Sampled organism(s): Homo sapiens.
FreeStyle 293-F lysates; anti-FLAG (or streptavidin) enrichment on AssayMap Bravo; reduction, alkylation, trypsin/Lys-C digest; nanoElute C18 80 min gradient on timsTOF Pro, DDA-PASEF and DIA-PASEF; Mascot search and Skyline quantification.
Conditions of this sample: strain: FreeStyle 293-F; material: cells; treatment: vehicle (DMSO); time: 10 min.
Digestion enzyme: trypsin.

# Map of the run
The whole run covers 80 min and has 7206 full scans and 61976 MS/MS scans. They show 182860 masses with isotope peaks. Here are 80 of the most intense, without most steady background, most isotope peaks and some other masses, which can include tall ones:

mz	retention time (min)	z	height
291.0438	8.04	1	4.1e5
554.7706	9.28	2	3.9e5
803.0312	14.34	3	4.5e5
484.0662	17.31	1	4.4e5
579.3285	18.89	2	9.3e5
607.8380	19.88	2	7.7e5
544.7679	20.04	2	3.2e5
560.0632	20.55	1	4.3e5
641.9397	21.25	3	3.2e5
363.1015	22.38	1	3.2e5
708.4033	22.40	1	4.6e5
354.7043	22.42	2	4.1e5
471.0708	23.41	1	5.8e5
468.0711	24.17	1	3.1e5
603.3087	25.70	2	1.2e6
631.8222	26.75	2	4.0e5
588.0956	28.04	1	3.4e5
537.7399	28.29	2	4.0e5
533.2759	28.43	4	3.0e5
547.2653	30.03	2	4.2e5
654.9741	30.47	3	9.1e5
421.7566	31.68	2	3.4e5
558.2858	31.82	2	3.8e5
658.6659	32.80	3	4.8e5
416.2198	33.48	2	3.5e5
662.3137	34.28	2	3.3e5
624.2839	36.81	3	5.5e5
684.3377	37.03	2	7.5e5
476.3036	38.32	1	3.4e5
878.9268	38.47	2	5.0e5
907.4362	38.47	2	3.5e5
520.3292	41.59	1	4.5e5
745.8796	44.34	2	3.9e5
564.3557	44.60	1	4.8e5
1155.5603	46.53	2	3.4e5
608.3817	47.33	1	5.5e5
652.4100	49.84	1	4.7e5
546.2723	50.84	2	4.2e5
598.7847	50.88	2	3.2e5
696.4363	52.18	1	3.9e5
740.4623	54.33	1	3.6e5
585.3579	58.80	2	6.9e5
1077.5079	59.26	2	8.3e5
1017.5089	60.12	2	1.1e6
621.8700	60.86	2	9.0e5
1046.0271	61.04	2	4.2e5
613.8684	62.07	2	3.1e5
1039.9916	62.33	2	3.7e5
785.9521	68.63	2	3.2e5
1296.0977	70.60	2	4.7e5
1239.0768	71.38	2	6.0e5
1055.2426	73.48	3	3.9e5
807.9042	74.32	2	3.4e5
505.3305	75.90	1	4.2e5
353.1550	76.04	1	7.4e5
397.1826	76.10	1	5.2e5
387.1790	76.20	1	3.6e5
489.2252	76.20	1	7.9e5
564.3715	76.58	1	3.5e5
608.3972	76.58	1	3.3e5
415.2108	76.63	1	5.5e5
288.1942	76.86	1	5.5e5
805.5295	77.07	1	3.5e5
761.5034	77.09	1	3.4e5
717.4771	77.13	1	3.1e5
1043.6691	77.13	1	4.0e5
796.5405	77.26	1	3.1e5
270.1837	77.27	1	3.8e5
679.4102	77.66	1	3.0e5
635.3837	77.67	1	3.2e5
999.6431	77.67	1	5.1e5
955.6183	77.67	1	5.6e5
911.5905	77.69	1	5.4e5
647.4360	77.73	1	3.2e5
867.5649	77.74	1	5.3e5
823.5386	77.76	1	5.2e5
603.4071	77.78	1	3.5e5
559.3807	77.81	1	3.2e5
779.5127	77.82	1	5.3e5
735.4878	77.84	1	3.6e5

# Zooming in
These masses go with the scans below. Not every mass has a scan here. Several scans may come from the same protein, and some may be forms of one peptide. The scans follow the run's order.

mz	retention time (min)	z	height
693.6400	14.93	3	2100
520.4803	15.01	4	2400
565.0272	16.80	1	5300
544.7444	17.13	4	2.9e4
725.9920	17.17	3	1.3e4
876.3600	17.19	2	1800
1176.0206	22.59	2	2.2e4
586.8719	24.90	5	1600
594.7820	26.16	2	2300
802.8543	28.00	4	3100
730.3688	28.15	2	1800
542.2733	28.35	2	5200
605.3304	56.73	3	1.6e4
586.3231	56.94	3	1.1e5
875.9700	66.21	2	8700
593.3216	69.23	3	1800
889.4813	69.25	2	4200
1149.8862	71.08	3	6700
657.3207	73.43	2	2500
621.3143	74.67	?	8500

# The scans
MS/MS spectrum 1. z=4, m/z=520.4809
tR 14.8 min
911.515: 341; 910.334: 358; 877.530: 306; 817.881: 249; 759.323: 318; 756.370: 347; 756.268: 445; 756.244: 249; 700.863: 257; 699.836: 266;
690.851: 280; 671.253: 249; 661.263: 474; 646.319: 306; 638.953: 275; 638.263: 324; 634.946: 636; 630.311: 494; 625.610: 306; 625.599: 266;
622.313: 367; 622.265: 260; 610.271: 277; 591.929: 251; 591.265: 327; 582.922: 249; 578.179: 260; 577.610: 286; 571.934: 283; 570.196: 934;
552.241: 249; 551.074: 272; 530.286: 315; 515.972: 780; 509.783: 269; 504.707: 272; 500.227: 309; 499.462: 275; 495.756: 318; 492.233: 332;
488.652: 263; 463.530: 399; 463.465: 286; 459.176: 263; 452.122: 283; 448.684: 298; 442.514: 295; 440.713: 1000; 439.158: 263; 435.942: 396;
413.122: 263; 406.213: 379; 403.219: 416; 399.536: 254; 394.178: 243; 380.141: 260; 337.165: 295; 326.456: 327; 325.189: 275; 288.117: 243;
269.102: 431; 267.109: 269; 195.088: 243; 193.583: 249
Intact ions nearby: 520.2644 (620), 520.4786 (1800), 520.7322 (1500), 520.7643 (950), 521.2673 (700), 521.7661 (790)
Peak annotations: b5 (570.196), parent-H2O^4 (515.972), b18^3 (634.946), y7 (630.311), b12^2 (661.263), b7 (756.268), b2 (269.102), int(HHK) (403.219), b9 (910.334), y14^2 (690.851), int(PGLG) (325.189), int(HEGD) (439.158), b3-H2O (380.141), b17^3 (591.929), y3-H2O (288.117)
Sequence: MHEGDEGPGHHHKPGLGEGT
How sure: probable, 90%
From: Protein S100-A9 (S100A9, P06702)

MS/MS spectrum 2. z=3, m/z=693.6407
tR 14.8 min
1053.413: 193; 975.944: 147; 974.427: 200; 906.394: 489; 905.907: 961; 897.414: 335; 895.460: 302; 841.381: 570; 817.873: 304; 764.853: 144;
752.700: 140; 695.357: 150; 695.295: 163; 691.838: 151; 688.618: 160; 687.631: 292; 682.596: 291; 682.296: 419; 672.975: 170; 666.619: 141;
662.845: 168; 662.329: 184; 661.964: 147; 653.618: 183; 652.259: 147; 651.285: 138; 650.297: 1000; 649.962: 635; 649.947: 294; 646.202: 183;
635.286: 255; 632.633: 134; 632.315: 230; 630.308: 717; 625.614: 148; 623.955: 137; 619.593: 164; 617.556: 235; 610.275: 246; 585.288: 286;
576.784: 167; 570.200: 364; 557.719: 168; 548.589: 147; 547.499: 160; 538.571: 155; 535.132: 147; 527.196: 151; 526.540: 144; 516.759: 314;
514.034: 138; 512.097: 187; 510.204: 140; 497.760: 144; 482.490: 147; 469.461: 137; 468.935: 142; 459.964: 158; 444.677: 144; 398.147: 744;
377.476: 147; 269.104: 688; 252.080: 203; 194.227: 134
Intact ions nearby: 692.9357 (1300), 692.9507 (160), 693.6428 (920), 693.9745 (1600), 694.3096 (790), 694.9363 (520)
The same neutral mass as scan 1, at another charge and at about the same time. Shared peaks include that scan's b2, b5 and y7.
Peak annotations: y19^3 13C (650.297), y18^2 (905.907), b3 (398.147), y7 (630.308), b2 (269.104), y19^3 (649.962), y17^2 (841.381), b5 (570.200), y10^2 (516.759), y9 (895.460), parent-H2O^3 (687.631), y11^2 (585.288), y19^2 (974.427), y13^2 (662.329), y11-NH3^2 (576.784), b12-H2O^2 (652.259)
Sequence: MHEGDEGPGHHHKPGLGEGT
How sure: probable, 90%
From: Protein S100-A9 (S100A9, P06702)

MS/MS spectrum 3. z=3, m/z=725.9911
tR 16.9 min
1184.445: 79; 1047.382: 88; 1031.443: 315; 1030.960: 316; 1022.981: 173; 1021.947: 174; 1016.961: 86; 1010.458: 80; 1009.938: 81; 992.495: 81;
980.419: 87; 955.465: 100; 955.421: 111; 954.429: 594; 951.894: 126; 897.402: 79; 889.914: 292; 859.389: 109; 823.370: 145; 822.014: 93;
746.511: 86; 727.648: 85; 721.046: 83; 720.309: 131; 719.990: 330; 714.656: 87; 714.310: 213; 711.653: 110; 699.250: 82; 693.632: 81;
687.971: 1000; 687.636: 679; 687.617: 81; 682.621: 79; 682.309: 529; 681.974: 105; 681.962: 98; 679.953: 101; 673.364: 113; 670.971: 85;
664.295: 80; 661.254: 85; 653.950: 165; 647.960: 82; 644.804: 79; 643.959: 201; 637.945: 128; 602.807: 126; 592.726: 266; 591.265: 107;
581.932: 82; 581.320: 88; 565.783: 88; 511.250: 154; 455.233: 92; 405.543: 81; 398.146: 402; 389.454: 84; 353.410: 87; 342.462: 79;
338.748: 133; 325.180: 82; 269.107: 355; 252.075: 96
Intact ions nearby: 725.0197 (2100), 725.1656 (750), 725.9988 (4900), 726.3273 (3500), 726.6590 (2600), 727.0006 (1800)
Relative to scan 2, the neutral mass is about 97.05 Da heavier. The peaks in common include that scan's b2 and b3. Shifted by that mass, divided by the ion's charge: that scan's y9 to 992.495 (y10 here), y17^2 to 889.914 (y18^2 here), y18^2 to 954.429 (y19^2 here), y19^3 to 682.309 (y20^3 here).
Peak annotations: y19^2 (954.429), y20^3 (682.309), b3 (398.146), b2 (269.107), parent-H2O^3 (719.990), b20^2 (1030.960), y18^2 (889.914), b11^2 (592.726), b20-H2O^2 (1021.947), y20^2 (1022.981), int(PGLGEG) (511.250), parent-NH3^3 (720.309), b18^2 (951.894), b10 (1047.382), b19^2 (980.419), b12^2 (661.254), b6 (699.250), y10 (992.495), b11 (1184.445)
Sequence: MHEGDEGPGHHHKPGLGEGTP
How sure: probable, 90%
From: Protein S100-A9 (S100A9, P06702)

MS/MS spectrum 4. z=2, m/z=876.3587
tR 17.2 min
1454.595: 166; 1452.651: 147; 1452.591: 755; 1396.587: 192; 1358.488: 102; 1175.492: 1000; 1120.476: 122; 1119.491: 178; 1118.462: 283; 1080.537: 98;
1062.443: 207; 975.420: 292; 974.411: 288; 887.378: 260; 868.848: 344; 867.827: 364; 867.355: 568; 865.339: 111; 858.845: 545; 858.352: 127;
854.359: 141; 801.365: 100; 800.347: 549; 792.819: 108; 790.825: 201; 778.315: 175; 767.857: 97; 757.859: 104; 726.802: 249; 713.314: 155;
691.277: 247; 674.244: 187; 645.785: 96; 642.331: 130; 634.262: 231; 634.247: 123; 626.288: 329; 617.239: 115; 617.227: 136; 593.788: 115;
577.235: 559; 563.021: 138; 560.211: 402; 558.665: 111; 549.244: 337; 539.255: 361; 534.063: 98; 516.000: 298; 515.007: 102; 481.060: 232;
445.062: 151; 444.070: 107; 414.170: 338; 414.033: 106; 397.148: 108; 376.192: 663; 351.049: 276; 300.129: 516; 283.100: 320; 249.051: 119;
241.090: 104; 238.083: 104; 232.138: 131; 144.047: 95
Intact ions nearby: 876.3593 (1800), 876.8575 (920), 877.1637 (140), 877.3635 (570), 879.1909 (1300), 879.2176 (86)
Peak annotations: y13 (1175.492), y16 (1452.591), y4 (376.192), parent-H2O^2 (867.355), b5 (577.235), y8 (800.347), b2 (300.129), b5-NH3 (560.211), y5 (539.255), b4 (414.170), y6 (626.288), b2-NH3 (283.100), y10 13C (975.420), y10 (974.411), y12 (1118.462), y9 (887.378), y16^2 (726.802), b7 (691.277), b6 (634.262), y17^2 (790.825), b7-NH3 (674.244), b8 (778.315), y7 (713.314), b6-NH3 (617.227), y2 (232.138), b9 (865.339), b4-NH3 (397.148)
Sequence: (+57.02)-NQGGYGGSSSSSSYGSGR
How sure: uncertain, 40%
Runners-up: something else - uncertain, 60%
From: Heterogeneous nuclear ribonucleoprotein A1 (HNRNPA1, P09651) (or a close relative), if the peptide is right

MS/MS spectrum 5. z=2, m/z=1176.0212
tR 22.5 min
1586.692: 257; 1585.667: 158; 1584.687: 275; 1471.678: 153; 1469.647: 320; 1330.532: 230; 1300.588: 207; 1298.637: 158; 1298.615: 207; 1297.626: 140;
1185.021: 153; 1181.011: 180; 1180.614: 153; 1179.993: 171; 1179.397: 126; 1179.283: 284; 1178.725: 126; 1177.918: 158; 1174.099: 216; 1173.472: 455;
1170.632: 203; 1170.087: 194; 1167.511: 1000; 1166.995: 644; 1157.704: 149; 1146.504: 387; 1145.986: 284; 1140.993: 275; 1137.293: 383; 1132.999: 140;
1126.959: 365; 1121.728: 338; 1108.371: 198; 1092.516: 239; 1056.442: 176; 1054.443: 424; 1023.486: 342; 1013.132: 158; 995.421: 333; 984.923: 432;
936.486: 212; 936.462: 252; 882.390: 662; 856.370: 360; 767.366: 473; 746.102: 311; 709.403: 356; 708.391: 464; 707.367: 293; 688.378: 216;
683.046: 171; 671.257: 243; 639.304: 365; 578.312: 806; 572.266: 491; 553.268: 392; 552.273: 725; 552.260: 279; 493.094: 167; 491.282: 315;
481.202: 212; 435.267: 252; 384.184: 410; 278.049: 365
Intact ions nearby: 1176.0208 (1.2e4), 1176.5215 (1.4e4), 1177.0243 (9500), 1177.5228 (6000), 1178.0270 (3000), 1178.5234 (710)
Peak annotations: parent-NH3^2 (1167.511), y6 (578.312), b6 (552.273), b10 (882.390), b9 (767.366), b12 (1054.443), b4 (384.184), b7 (639.304), y15 (1469.647), y5 (491.282), y16 (1584.687), y13 13C (1298.637), y13 (1297.626)
Sequence: APNTPASGAN(+0.98)GDGSMSQTQSGSTVK
How sure: uncertain, 50%
Runners-up: APNTPASGANGDGSMSQTQ(+0.98)SGSTVK - outside chance, 30%; APNTPASGANGDGSMSQ(+0.98)TQSGSTVK - outside chance, 5%
From: Protease 1 (P15636, Achromobacter lyticus), a common contaminant

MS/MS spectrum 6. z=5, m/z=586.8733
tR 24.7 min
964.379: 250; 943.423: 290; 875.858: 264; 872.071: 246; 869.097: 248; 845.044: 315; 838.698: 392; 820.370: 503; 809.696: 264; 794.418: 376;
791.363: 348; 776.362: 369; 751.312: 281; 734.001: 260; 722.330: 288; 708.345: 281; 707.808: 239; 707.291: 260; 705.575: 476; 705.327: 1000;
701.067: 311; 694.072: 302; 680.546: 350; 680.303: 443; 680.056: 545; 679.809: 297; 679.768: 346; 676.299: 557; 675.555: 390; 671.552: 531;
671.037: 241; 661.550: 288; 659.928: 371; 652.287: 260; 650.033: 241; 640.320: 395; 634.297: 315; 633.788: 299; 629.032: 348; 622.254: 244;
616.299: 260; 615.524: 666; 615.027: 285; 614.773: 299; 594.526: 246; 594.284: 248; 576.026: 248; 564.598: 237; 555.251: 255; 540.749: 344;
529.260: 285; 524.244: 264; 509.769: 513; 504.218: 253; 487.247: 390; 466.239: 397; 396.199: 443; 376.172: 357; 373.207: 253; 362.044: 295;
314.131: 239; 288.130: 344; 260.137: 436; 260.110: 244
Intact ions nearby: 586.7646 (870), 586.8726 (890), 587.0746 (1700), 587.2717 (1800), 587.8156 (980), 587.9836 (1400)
Peak annotations: y23^3 (820.370), y9^2 (466.239), y13^2 (640.320), y8 (794.418), y22^3 (791.363), y6 (529.260)
Sequence: LTWASHEKMHEGDEGPGHHHKPGLGEG
How sure: uncertain, 60%
Runners-up: something else - uncertain, 40%
From: Protein S100-A9 (S100A9, P06702), if the peptide is right

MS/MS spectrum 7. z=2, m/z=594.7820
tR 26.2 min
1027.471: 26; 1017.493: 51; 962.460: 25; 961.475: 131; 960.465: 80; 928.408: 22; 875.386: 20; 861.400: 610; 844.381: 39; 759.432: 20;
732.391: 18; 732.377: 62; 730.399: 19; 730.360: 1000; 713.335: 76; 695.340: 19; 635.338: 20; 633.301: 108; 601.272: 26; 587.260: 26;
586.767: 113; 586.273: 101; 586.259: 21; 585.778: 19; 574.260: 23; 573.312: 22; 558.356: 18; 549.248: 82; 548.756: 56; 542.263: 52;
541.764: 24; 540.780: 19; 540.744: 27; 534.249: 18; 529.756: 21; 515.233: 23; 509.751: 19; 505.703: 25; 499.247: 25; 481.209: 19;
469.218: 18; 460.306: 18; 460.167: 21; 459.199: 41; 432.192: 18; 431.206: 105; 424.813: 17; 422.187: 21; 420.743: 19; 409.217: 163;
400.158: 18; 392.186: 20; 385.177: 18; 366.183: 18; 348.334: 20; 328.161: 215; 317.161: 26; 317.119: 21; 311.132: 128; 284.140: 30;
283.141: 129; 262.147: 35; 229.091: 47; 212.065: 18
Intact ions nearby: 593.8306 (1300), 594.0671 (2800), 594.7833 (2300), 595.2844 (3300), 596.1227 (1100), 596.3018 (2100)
Peak annotations: y6 (730.360), y7 (861.400), b3 (328.161), y3 (409.217), b3-NH3 (311.132), y5 (633.301), y7^2 (431.206), parent-NH3^2 (586.273), y8 (960.465), y6-NH3 (713.335), y9 (1017.493), b2 (229.091), b4 (459.199), y7-NH3 (844.381), y2 (262.147), y5^2 (317.161), y3-NH3 (392.186), parent-H2O^2 (585.778), int(PSHF) (469.218), b2-NH3 (212.065)
Sequence: (+57.02)-NGVMPSHFSR
How sure: probable, 85%
Runners-up: something else - outside chance, 15%
From: Small ribosomal subunit protein eS19 (RPS19, P39019)

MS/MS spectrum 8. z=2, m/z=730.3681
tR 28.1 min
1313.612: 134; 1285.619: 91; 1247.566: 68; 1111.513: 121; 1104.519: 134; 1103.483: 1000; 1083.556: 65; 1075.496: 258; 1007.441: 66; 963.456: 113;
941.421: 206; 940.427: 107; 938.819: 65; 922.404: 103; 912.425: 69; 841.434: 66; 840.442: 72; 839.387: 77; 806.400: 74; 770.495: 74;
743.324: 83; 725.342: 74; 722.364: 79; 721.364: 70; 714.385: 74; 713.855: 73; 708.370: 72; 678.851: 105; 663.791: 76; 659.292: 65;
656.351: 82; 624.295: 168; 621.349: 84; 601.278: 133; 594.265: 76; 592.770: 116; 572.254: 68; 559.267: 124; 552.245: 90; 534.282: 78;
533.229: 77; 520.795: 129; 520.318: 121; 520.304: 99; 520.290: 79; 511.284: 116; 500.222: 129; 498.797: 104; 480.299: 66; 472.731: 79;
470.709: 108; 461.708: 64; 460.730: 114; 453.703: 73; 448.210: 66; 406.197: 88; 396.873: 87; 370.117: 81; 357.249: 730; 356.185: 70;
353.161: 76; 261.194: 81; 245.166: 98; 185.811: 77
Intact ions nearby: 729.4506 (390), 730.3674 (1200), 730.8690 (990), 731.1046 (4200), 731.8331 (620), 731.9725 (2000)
Peak annotations: b8 (1103.483), y3 (357.249), a8 (1075.496), b10 (1313.612), y4 (520.318), b7^2 (470.709), b7 (940.427), b7-H2O (922.404), b8^2 (552.245), y5 (621.349), b6 (839.387), b5 (725.342), parent-H2O^2 (721.364), a7 (912.425), y9 (1083.556), b7-H2O^2 (461.708)
Sequence: (+57.02)-YRGQYNTYPIK
How sure: outside chance, 30%
Runners-up: something else - favoured, 70%
From: Protein transport protein Sec61 subunit alpha isoform 1 (SEC61A1, P61619), if the peptide is right

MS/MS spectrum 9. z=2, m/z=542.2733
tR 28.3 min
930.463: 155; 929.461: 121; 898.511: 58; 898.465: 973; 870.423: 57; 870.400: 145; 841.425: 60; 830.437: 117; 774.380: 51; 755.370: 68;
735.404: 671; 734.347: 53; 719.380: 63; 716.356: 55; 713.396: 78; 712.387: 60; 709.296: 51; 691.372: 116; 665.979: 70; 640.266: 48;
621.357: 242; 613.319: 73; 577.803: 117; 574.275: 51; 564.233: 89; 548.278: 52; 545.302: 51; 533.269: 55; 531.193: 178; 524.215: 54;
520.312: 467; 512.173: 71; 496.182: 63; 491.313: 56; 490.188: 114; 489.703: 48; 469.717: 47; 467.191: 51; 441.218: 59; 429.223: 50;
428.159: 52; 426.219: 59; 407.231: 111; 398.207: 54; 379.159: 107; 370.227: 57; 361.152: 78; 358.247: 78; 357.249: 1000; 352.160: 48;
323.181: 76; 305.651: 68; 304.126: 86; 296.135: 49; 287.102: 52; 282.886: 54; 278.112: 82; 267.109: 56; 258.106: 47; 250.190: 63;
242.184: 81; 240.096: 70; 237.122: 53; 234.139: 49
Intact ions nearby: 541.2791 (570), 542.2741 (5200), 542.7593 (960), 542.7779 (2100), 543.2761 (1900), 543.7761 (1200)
Peak annotations: y3 (357.249), y7 (898.465), y6 (735.404), y4 (520.312), y5 (621.357), int(YNT) (379.159), b5 (564.233), int(YN) (278.112), y2-H2O (242.184), int(YNT-H2O) (361.152), y7-NH3^2 (441.218), parent-H2O^2 (533.269), b6-H2O (709.296)
Sequence: GQYNTYPIK
How sure: secure, 99%
From: Protein transport protein Sec61 subunit alpha isoform 1 (SEC61A1, P61619)

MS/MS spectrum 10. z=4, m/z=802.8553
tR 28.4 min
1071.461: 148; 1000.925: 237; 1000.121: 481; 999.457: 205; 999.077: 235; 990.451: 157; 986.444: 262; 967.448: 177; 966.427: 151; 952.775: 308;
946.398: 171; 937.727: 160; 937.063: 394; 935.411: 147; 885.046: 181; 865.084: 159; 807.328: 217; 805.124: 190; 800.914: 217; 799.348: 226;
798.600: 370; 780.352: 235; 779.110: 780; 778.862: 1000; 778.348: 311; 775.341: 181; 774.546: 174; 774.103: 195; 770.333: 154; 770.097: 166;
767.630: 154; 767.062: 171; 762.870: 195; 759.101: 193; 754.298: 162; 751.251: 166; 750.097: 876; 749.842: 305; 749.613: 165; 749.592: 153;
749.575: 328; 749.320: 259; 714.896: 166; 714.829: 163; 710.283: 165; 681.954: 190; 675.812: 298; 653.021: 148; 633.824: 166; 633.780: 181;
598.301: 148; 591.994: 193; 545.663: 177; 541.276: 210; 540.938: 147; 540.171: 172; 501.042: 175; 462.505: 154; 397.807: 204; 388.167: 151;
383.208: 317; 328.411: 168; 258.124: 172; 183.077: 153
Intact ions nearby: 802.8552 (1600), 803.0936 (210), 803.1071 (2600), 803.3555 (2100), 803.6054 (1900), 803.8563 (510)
Peak annotations: parent-NH3^4 (798.600), y27^4 13C (749.575), b3-H2O (383.208), parent-H3PO4^4 (778.348), b11^2 (675.812), y27^4 (749.320), y8 (807.328), b5-H2O (541.276), y5 (540.171), y7 (710.283), y15-H2O^2 (770.333), y9 (935.411)
Sequence: LTWASHEKMHEGDEGPGHHHKPGLGEGT(+79.97)P
How sure: uncertain, 50%
Runners-up: something else - uncertain, 50%
From: Protein S100-A9 (S100A9, P06702), if the peptide is right

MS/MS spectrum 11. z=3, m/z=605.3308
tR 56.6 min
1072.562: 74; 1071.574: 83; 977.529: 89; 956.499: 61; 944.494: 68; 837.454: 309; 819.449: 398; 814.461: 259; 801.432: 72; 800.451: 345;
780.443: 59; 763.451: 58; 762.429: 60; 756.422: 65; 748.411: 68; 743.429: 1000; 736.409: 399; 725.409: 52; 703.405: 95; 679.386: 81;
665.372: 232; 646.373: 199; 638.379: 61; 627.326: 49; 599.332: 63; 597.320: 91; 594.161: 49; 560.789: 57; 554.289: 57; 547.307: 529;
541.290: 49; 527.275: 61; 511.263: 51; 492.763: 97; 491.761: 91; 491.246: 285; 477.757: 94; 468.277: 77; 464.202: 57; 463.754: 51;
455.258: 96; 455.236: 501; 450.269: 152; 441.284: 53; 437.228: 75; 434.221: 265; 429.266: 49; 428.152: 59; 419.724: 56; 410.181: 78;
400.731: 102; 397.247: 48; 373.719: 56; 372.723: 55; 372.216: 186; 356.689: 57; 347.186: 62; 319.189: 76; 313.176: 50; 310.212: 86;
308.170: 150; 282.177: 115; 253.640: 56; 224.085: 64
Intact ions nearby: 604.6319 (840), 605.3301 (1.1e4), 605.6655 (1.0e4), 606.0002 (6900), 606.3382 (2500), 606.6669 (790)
Peak annotations: y7 (743.429), y5 (547.307), b3 (455.236), b6 (736.409), b7-H2O (819.449), b7 (837.454), y4 (434.221), y8 (814.461), b5 (665.372), y6 (646.373), y7^2 (372.216), b2 (308.170), int(PLA) (282.177), int(PVISAE) (597.320), b8-H2O^2 (491.761), y9 (977.529), int(PVI) (310.212), int(PVISA) (468.277), b3-H2O (437.228), parent-H2O^3 (599.332), y3 (347.186), b9-H2O^2 (527.275), y7-H2O (725.409)
Sequence: (+57.02)-IHFPLATYAPVISAEK
How sure: favoured, 65%
Runners-up: IH(+57.02)FPLATYAPVISAEK - outside chance, 10%; something else - outside chance, 25%
From: Tubulin alpha-1B chain (TUBA1B, P68363) (or a close relative), if the peptide is right

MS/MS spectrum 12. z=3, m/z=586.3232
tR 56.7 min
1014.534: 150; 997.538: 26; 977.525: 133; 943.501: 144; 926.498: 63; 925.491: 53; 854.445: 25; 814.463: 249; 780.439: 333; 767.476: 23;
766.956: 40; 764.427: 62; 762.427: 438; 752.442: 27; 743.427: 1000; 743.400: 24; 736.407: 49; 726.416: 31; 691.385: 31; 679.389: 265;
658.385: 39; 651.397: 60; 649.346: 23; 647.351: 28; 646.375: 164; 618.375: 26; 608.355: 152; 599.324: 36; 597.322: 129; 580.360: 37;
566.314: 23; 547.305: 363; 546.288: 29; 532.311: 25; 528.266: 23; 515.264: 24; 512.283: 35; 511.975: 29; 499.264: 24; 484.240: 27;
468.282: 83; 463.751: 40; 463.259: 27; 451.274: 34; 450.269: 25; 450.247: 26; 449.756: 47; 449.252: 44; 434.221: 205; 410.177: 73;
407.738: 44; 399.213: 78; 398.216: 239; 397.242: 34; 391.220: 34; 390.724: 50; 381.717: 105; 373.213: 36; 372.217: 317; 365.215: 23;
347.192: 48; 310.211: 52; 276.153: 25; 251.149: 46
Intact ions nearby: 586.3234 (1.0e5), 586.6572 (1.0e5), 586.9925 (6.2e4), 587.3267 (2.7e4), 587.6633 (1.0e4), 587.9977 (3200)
Peak annotations: y7 (743.427), b7-H2O (762.427), y5 (547.305), b7 (780.439), y7^2 (372.217), b6 (679.389), y8 (814.463), b3 (398.216), y4 (434.221), y6 (646.375), b5 (608.355), b9 (1014.534), b8 (943.501), y9 (977.525), int(PVISAE) (597.322), b7-H2O^2 (381.717), int(PVISA) (468.282), a6 (651.397), b8-H2O (925.491), int(PVI) (310.211), b7^2 (390.724), y3 (347.192), b2 (251.149), y8^2 (407.738), a5 (580.360), int(PVIS) (397.242), int(PLATY) (546.288), a7 (752.442), y2 (276.153)
Sequence: IHFPLATYAPVISAEK
How sure: secure, 99%
From: Tubulin alpha-1B chain (TUBA1B, P68363) (or a close relative)

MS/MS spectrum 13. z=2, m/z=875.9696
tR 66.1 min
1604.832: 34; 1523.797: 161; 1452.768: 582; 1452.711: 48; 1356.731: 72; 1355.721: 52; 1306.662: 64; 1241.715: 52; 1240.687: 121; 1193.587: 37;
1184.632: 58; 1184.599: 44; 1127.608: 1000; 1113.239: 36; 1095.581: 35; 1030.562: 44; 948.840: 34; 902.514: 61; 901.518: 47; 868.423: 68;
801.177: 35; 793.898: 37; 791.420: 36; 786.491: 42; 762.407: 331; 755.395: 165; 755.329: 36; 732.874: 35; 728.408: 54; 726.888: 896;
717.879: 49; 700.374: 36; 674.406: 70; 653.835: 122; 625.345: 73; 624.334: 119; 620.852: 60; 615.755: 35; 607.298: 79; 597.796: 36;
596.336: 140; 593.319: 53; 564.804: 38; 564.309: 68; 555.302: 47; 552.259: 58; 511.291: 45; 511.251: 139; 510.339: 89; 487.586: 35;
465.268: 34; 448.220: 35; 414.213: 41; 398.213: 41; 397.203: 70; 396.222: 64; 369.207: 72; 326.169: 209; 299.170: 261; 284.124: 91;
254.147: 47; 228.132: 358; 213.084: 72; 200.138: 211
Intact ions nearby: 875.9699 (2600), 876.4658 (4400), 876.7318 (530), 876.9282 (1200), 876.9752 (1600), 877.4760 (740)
Peak annotations: y9 (1127.608), y12^2 (726.888), y12 (1452.768), b2 (228.132), y13^2 (762.407), b3 (299.170), a2 (200.138), int(PDL) (326.169), y13 (1523.797), a6 (596.336), b5 (511.251), y10 (1240.687), b6 (624.334), int(APD) (284.124), y4 (510.339), y11 13C (1356.731), y9^2 (564.309), b4 (396.222), y10^2 (620.852), y11 (1355.721), y12-H2O^2 (717.879), y9-H2O^2 (555.302), y7 (901.518), y8 (1030.562), y6 (786.491), int(LYH) (414.213), b14 (1604.832)
Sequence: (+57.02)-GLAPDLPEDLYHLIK
How sure: favoured, 65%
Runners-up: something else - outside chance, 35%
From: Small ribosomal subunit protein uS15 (RPS13, P62277), if the peptide is right

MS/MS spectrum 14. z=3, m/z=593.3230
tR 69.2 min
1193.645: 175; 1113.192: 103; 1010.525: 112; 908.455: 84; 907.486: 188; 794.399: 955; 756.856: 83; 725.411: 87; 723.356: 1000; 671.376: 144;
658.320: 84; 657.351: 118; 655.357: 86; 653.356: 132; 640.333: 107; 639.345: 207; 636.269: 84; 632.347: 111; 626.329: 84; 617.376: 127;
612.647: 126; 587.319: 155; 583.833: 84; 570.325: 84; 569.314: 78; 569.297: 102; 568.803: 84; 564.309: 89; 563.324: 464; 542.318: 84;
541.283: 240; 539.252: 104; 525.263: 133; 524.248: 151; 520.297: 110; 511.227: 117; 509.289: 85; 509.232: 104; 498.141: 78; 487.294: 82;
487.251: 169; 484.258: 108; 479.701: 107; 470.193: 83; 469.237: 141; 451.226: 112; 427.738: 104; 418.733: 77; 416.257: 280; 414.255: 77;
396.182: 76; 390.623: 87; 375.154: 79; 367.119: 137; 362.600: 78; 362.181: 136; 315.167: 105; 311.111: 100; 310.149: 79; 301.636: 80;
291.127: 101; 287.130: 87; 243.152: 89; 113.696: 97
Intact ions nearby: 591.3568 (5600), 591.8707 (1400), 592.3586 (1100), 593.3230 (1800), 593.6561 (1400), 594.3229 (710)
Peak annotations: y6 (723.356), y7 (794.399), y5 (563.324), y4 (416.257), b7-H2O (639.345), y8 (907.486), b5 (487.251), parent-H2O^3 (587.319), b5-H2O (469.237), y6^2 (362.181), b7 (657.351), b7-NH3 (640.333), b3 (315.167), b6-NH3 (569.297), int(NTA) (287.130)
Sequence: TVNTAVAITLAC(+57.02)FGLAR
How sure: secure, 99%
From: Arginase-1 (ARG1, P05089)

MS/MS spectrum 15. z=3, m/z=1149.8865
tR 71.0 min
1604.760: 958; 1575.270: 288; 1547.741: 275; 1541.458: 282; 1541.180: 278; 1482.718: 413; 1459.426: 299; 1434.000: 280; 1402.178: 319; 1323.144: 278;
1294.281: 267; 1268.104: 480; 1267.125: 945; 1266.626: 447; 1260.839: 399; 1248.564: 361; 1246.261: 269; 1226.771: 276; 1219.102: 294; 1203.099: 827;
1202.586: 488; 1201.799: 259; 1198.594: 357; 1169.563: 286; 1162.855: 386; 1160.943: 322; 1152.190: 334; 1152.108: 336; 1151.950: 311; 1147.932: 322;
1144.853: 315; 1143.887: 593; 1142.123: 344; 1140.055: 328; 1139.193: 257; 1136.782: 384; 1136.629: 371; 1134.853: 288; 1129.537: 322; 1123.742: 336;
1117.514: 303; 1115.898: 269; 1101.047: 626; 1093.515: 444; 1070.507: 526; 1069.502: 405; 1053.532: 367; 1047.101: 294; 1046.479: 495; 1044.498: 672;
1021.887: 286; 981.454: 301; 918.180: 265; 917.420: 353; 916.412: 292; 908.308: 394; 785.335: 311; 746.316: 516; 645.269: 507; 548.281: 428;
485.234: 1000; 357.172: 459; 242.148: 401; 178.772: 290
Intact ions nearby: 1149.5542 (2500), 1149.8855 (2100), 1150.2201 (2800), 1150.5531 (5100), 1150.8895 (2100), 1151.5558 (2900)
Peak annotations: b4 (485.234), y24^2 13C (1267.125), b9 (1044.498), parent-H2O^3 (1143.887), b6 (746.316), b5 (645.269), y23^2 (1202.586), b3 (357.172), y24^2 (1266.626), y4 (548.281), y30^3 (1069.502), b2 (242.148), y9 (1053.532), b11 (1248.564), y27^2 (1402.178), b7-H2O (785.335), b21-NH3^2 (1117.514), b17-NH3^2 (981.454), b8 (916.412), y25^2 (1323.144)
Sequence: (+57.02)-LADQC(+57.02)TGLQGFLVFHSFGGGTGSGFTSLLMER
How sure: uncertain, 40%
Runners-up: something else - uncertain, 60%
From: Tubulin alpha-1B chain (TUBA1B, P68363) (or a close relative), if the peptide is right

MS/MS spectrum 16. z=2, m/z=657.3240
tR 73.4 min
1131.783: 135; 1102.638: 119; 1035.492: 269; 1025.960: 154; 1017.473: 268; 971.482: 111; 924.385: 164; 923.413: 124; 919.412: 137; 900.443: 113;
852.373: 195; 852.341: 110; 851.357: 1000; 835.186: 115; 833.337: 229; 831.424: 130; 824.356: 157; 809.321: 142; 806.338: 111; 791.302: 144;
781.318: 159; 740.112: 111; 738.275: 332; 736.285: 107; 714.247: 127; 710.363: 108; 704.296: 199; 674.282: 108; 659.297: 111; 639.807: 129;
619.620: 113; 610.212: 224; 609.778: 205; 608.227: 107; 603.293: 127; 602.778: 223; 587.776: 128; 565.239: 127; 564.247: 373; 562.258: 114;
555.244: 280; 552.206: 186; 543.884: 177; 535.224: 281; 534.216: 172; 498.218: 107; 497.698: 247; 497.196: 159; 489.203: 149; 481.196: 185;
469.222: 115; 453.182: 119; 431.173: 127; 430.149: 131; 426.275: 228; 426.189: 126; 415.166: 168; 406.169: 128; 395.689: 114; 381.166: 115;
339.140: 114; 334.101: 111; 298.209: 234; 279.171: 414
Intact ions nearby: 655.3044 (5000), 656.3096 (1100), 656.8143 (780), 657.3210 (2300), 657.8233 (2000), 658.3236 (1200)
Peak annotations: b8 (851.357), y2 (279.171), b7 (738.275), b10 (1035.492), b10-H2O (1017.473), int(AII) (298.209), b8-H2O (833.337), b5 (610.212), b9-CH4SO (900.443), b3 (334.101), b10-CH4SO (971.482)
Sequence: GM(+15.99)EFEGAIIALF
How sure: uncertain, 60%
Runners-up: something else - uncertain, 40%
From: Protein transport protein Sec61 subunit alpha isoform 1 (SEC61A1, P61619), if the peptide is right

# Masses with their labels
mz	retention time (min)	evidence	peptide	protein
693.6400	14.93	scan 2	MHEGDEGPGHHHKPGLGEGT	S100A9
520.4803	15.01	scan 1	MHEGDEGPGHHHKPGLGEGT	S100A9
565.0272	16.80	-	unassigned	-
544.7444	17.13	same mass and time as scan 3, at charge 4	MHEGDEGPGHHHKPGLGEGTP	S100A9
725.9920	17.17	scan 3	MHEGDEGPGHHHKPGLGEGTP	S100A9
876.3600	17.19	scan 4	(+57.02)-NQGGYGGSSSSSSYGSGR (only a guess)	HNRNPA1 (or a close relative), if the peptide is right
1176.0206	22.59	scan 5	APNTPASGAN(+0.98)GDGSMSQTQSGSTVK (site uncertain)	Protease 1 (P15636) of Achromobacter lyticus, a contaminant
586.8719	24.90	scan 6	LTWASHEKMHEGDEGPGHHHKPGLGEG (uncertain)	S100A9, if the peptide is right
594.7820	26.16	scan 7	(+57.02)-NGVMPSHFSR	RPS19
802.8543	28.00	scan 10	LTWASHEKMHEGDEGPGHHHKPGLGEGT(+79.97)P (uncertain)	S100A9, if the peptide is right
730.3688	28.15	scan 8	(+57.02)-YRGQYNTYPIK (only a guess)	SEC61A1, if the peptide is right
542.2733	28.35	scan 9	GQYNTYPIK	SEC61A1
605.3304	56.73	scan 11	(+57.02)-IHFPLATYAPVISAEK (uncertain)	TUBA1B (or a close relative), if the peptide is right
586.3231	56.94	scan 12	IHFPLATYAPVISAEK	TUBA1B (or a close relative)
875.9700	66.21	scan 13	(+57.02)-GLAPDLPEDLYHLIK (uncertain)	RPS13, if the peptide is right
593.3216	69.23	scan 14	TVNTAVAITLAC(+57.02)FGLAR	ARG1
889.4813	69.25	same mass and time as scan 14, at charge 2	TVNTAVAITLAC(+57.02)FGLAR	ARG1
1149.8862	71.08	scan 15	(+57.02)-LADQC(+57.02)TGLQGFLVFHSFGGGTGSGFTSLLMER (only a guess)	TUBA1B (or a close relative), if the peptide is right
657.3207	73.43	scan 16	GM(+15.99)EFEGAIIALF (uncertain)	SEC61A1, if the peptide is right
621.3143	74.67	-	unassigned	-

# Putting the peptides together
- Scans 1, 2 and 3: 2 peptides of Protein S100-A9 (S100A9, P06702). These scans cover residues 94-114 of its 114 residues. Scans 6 and 10 may belong here too.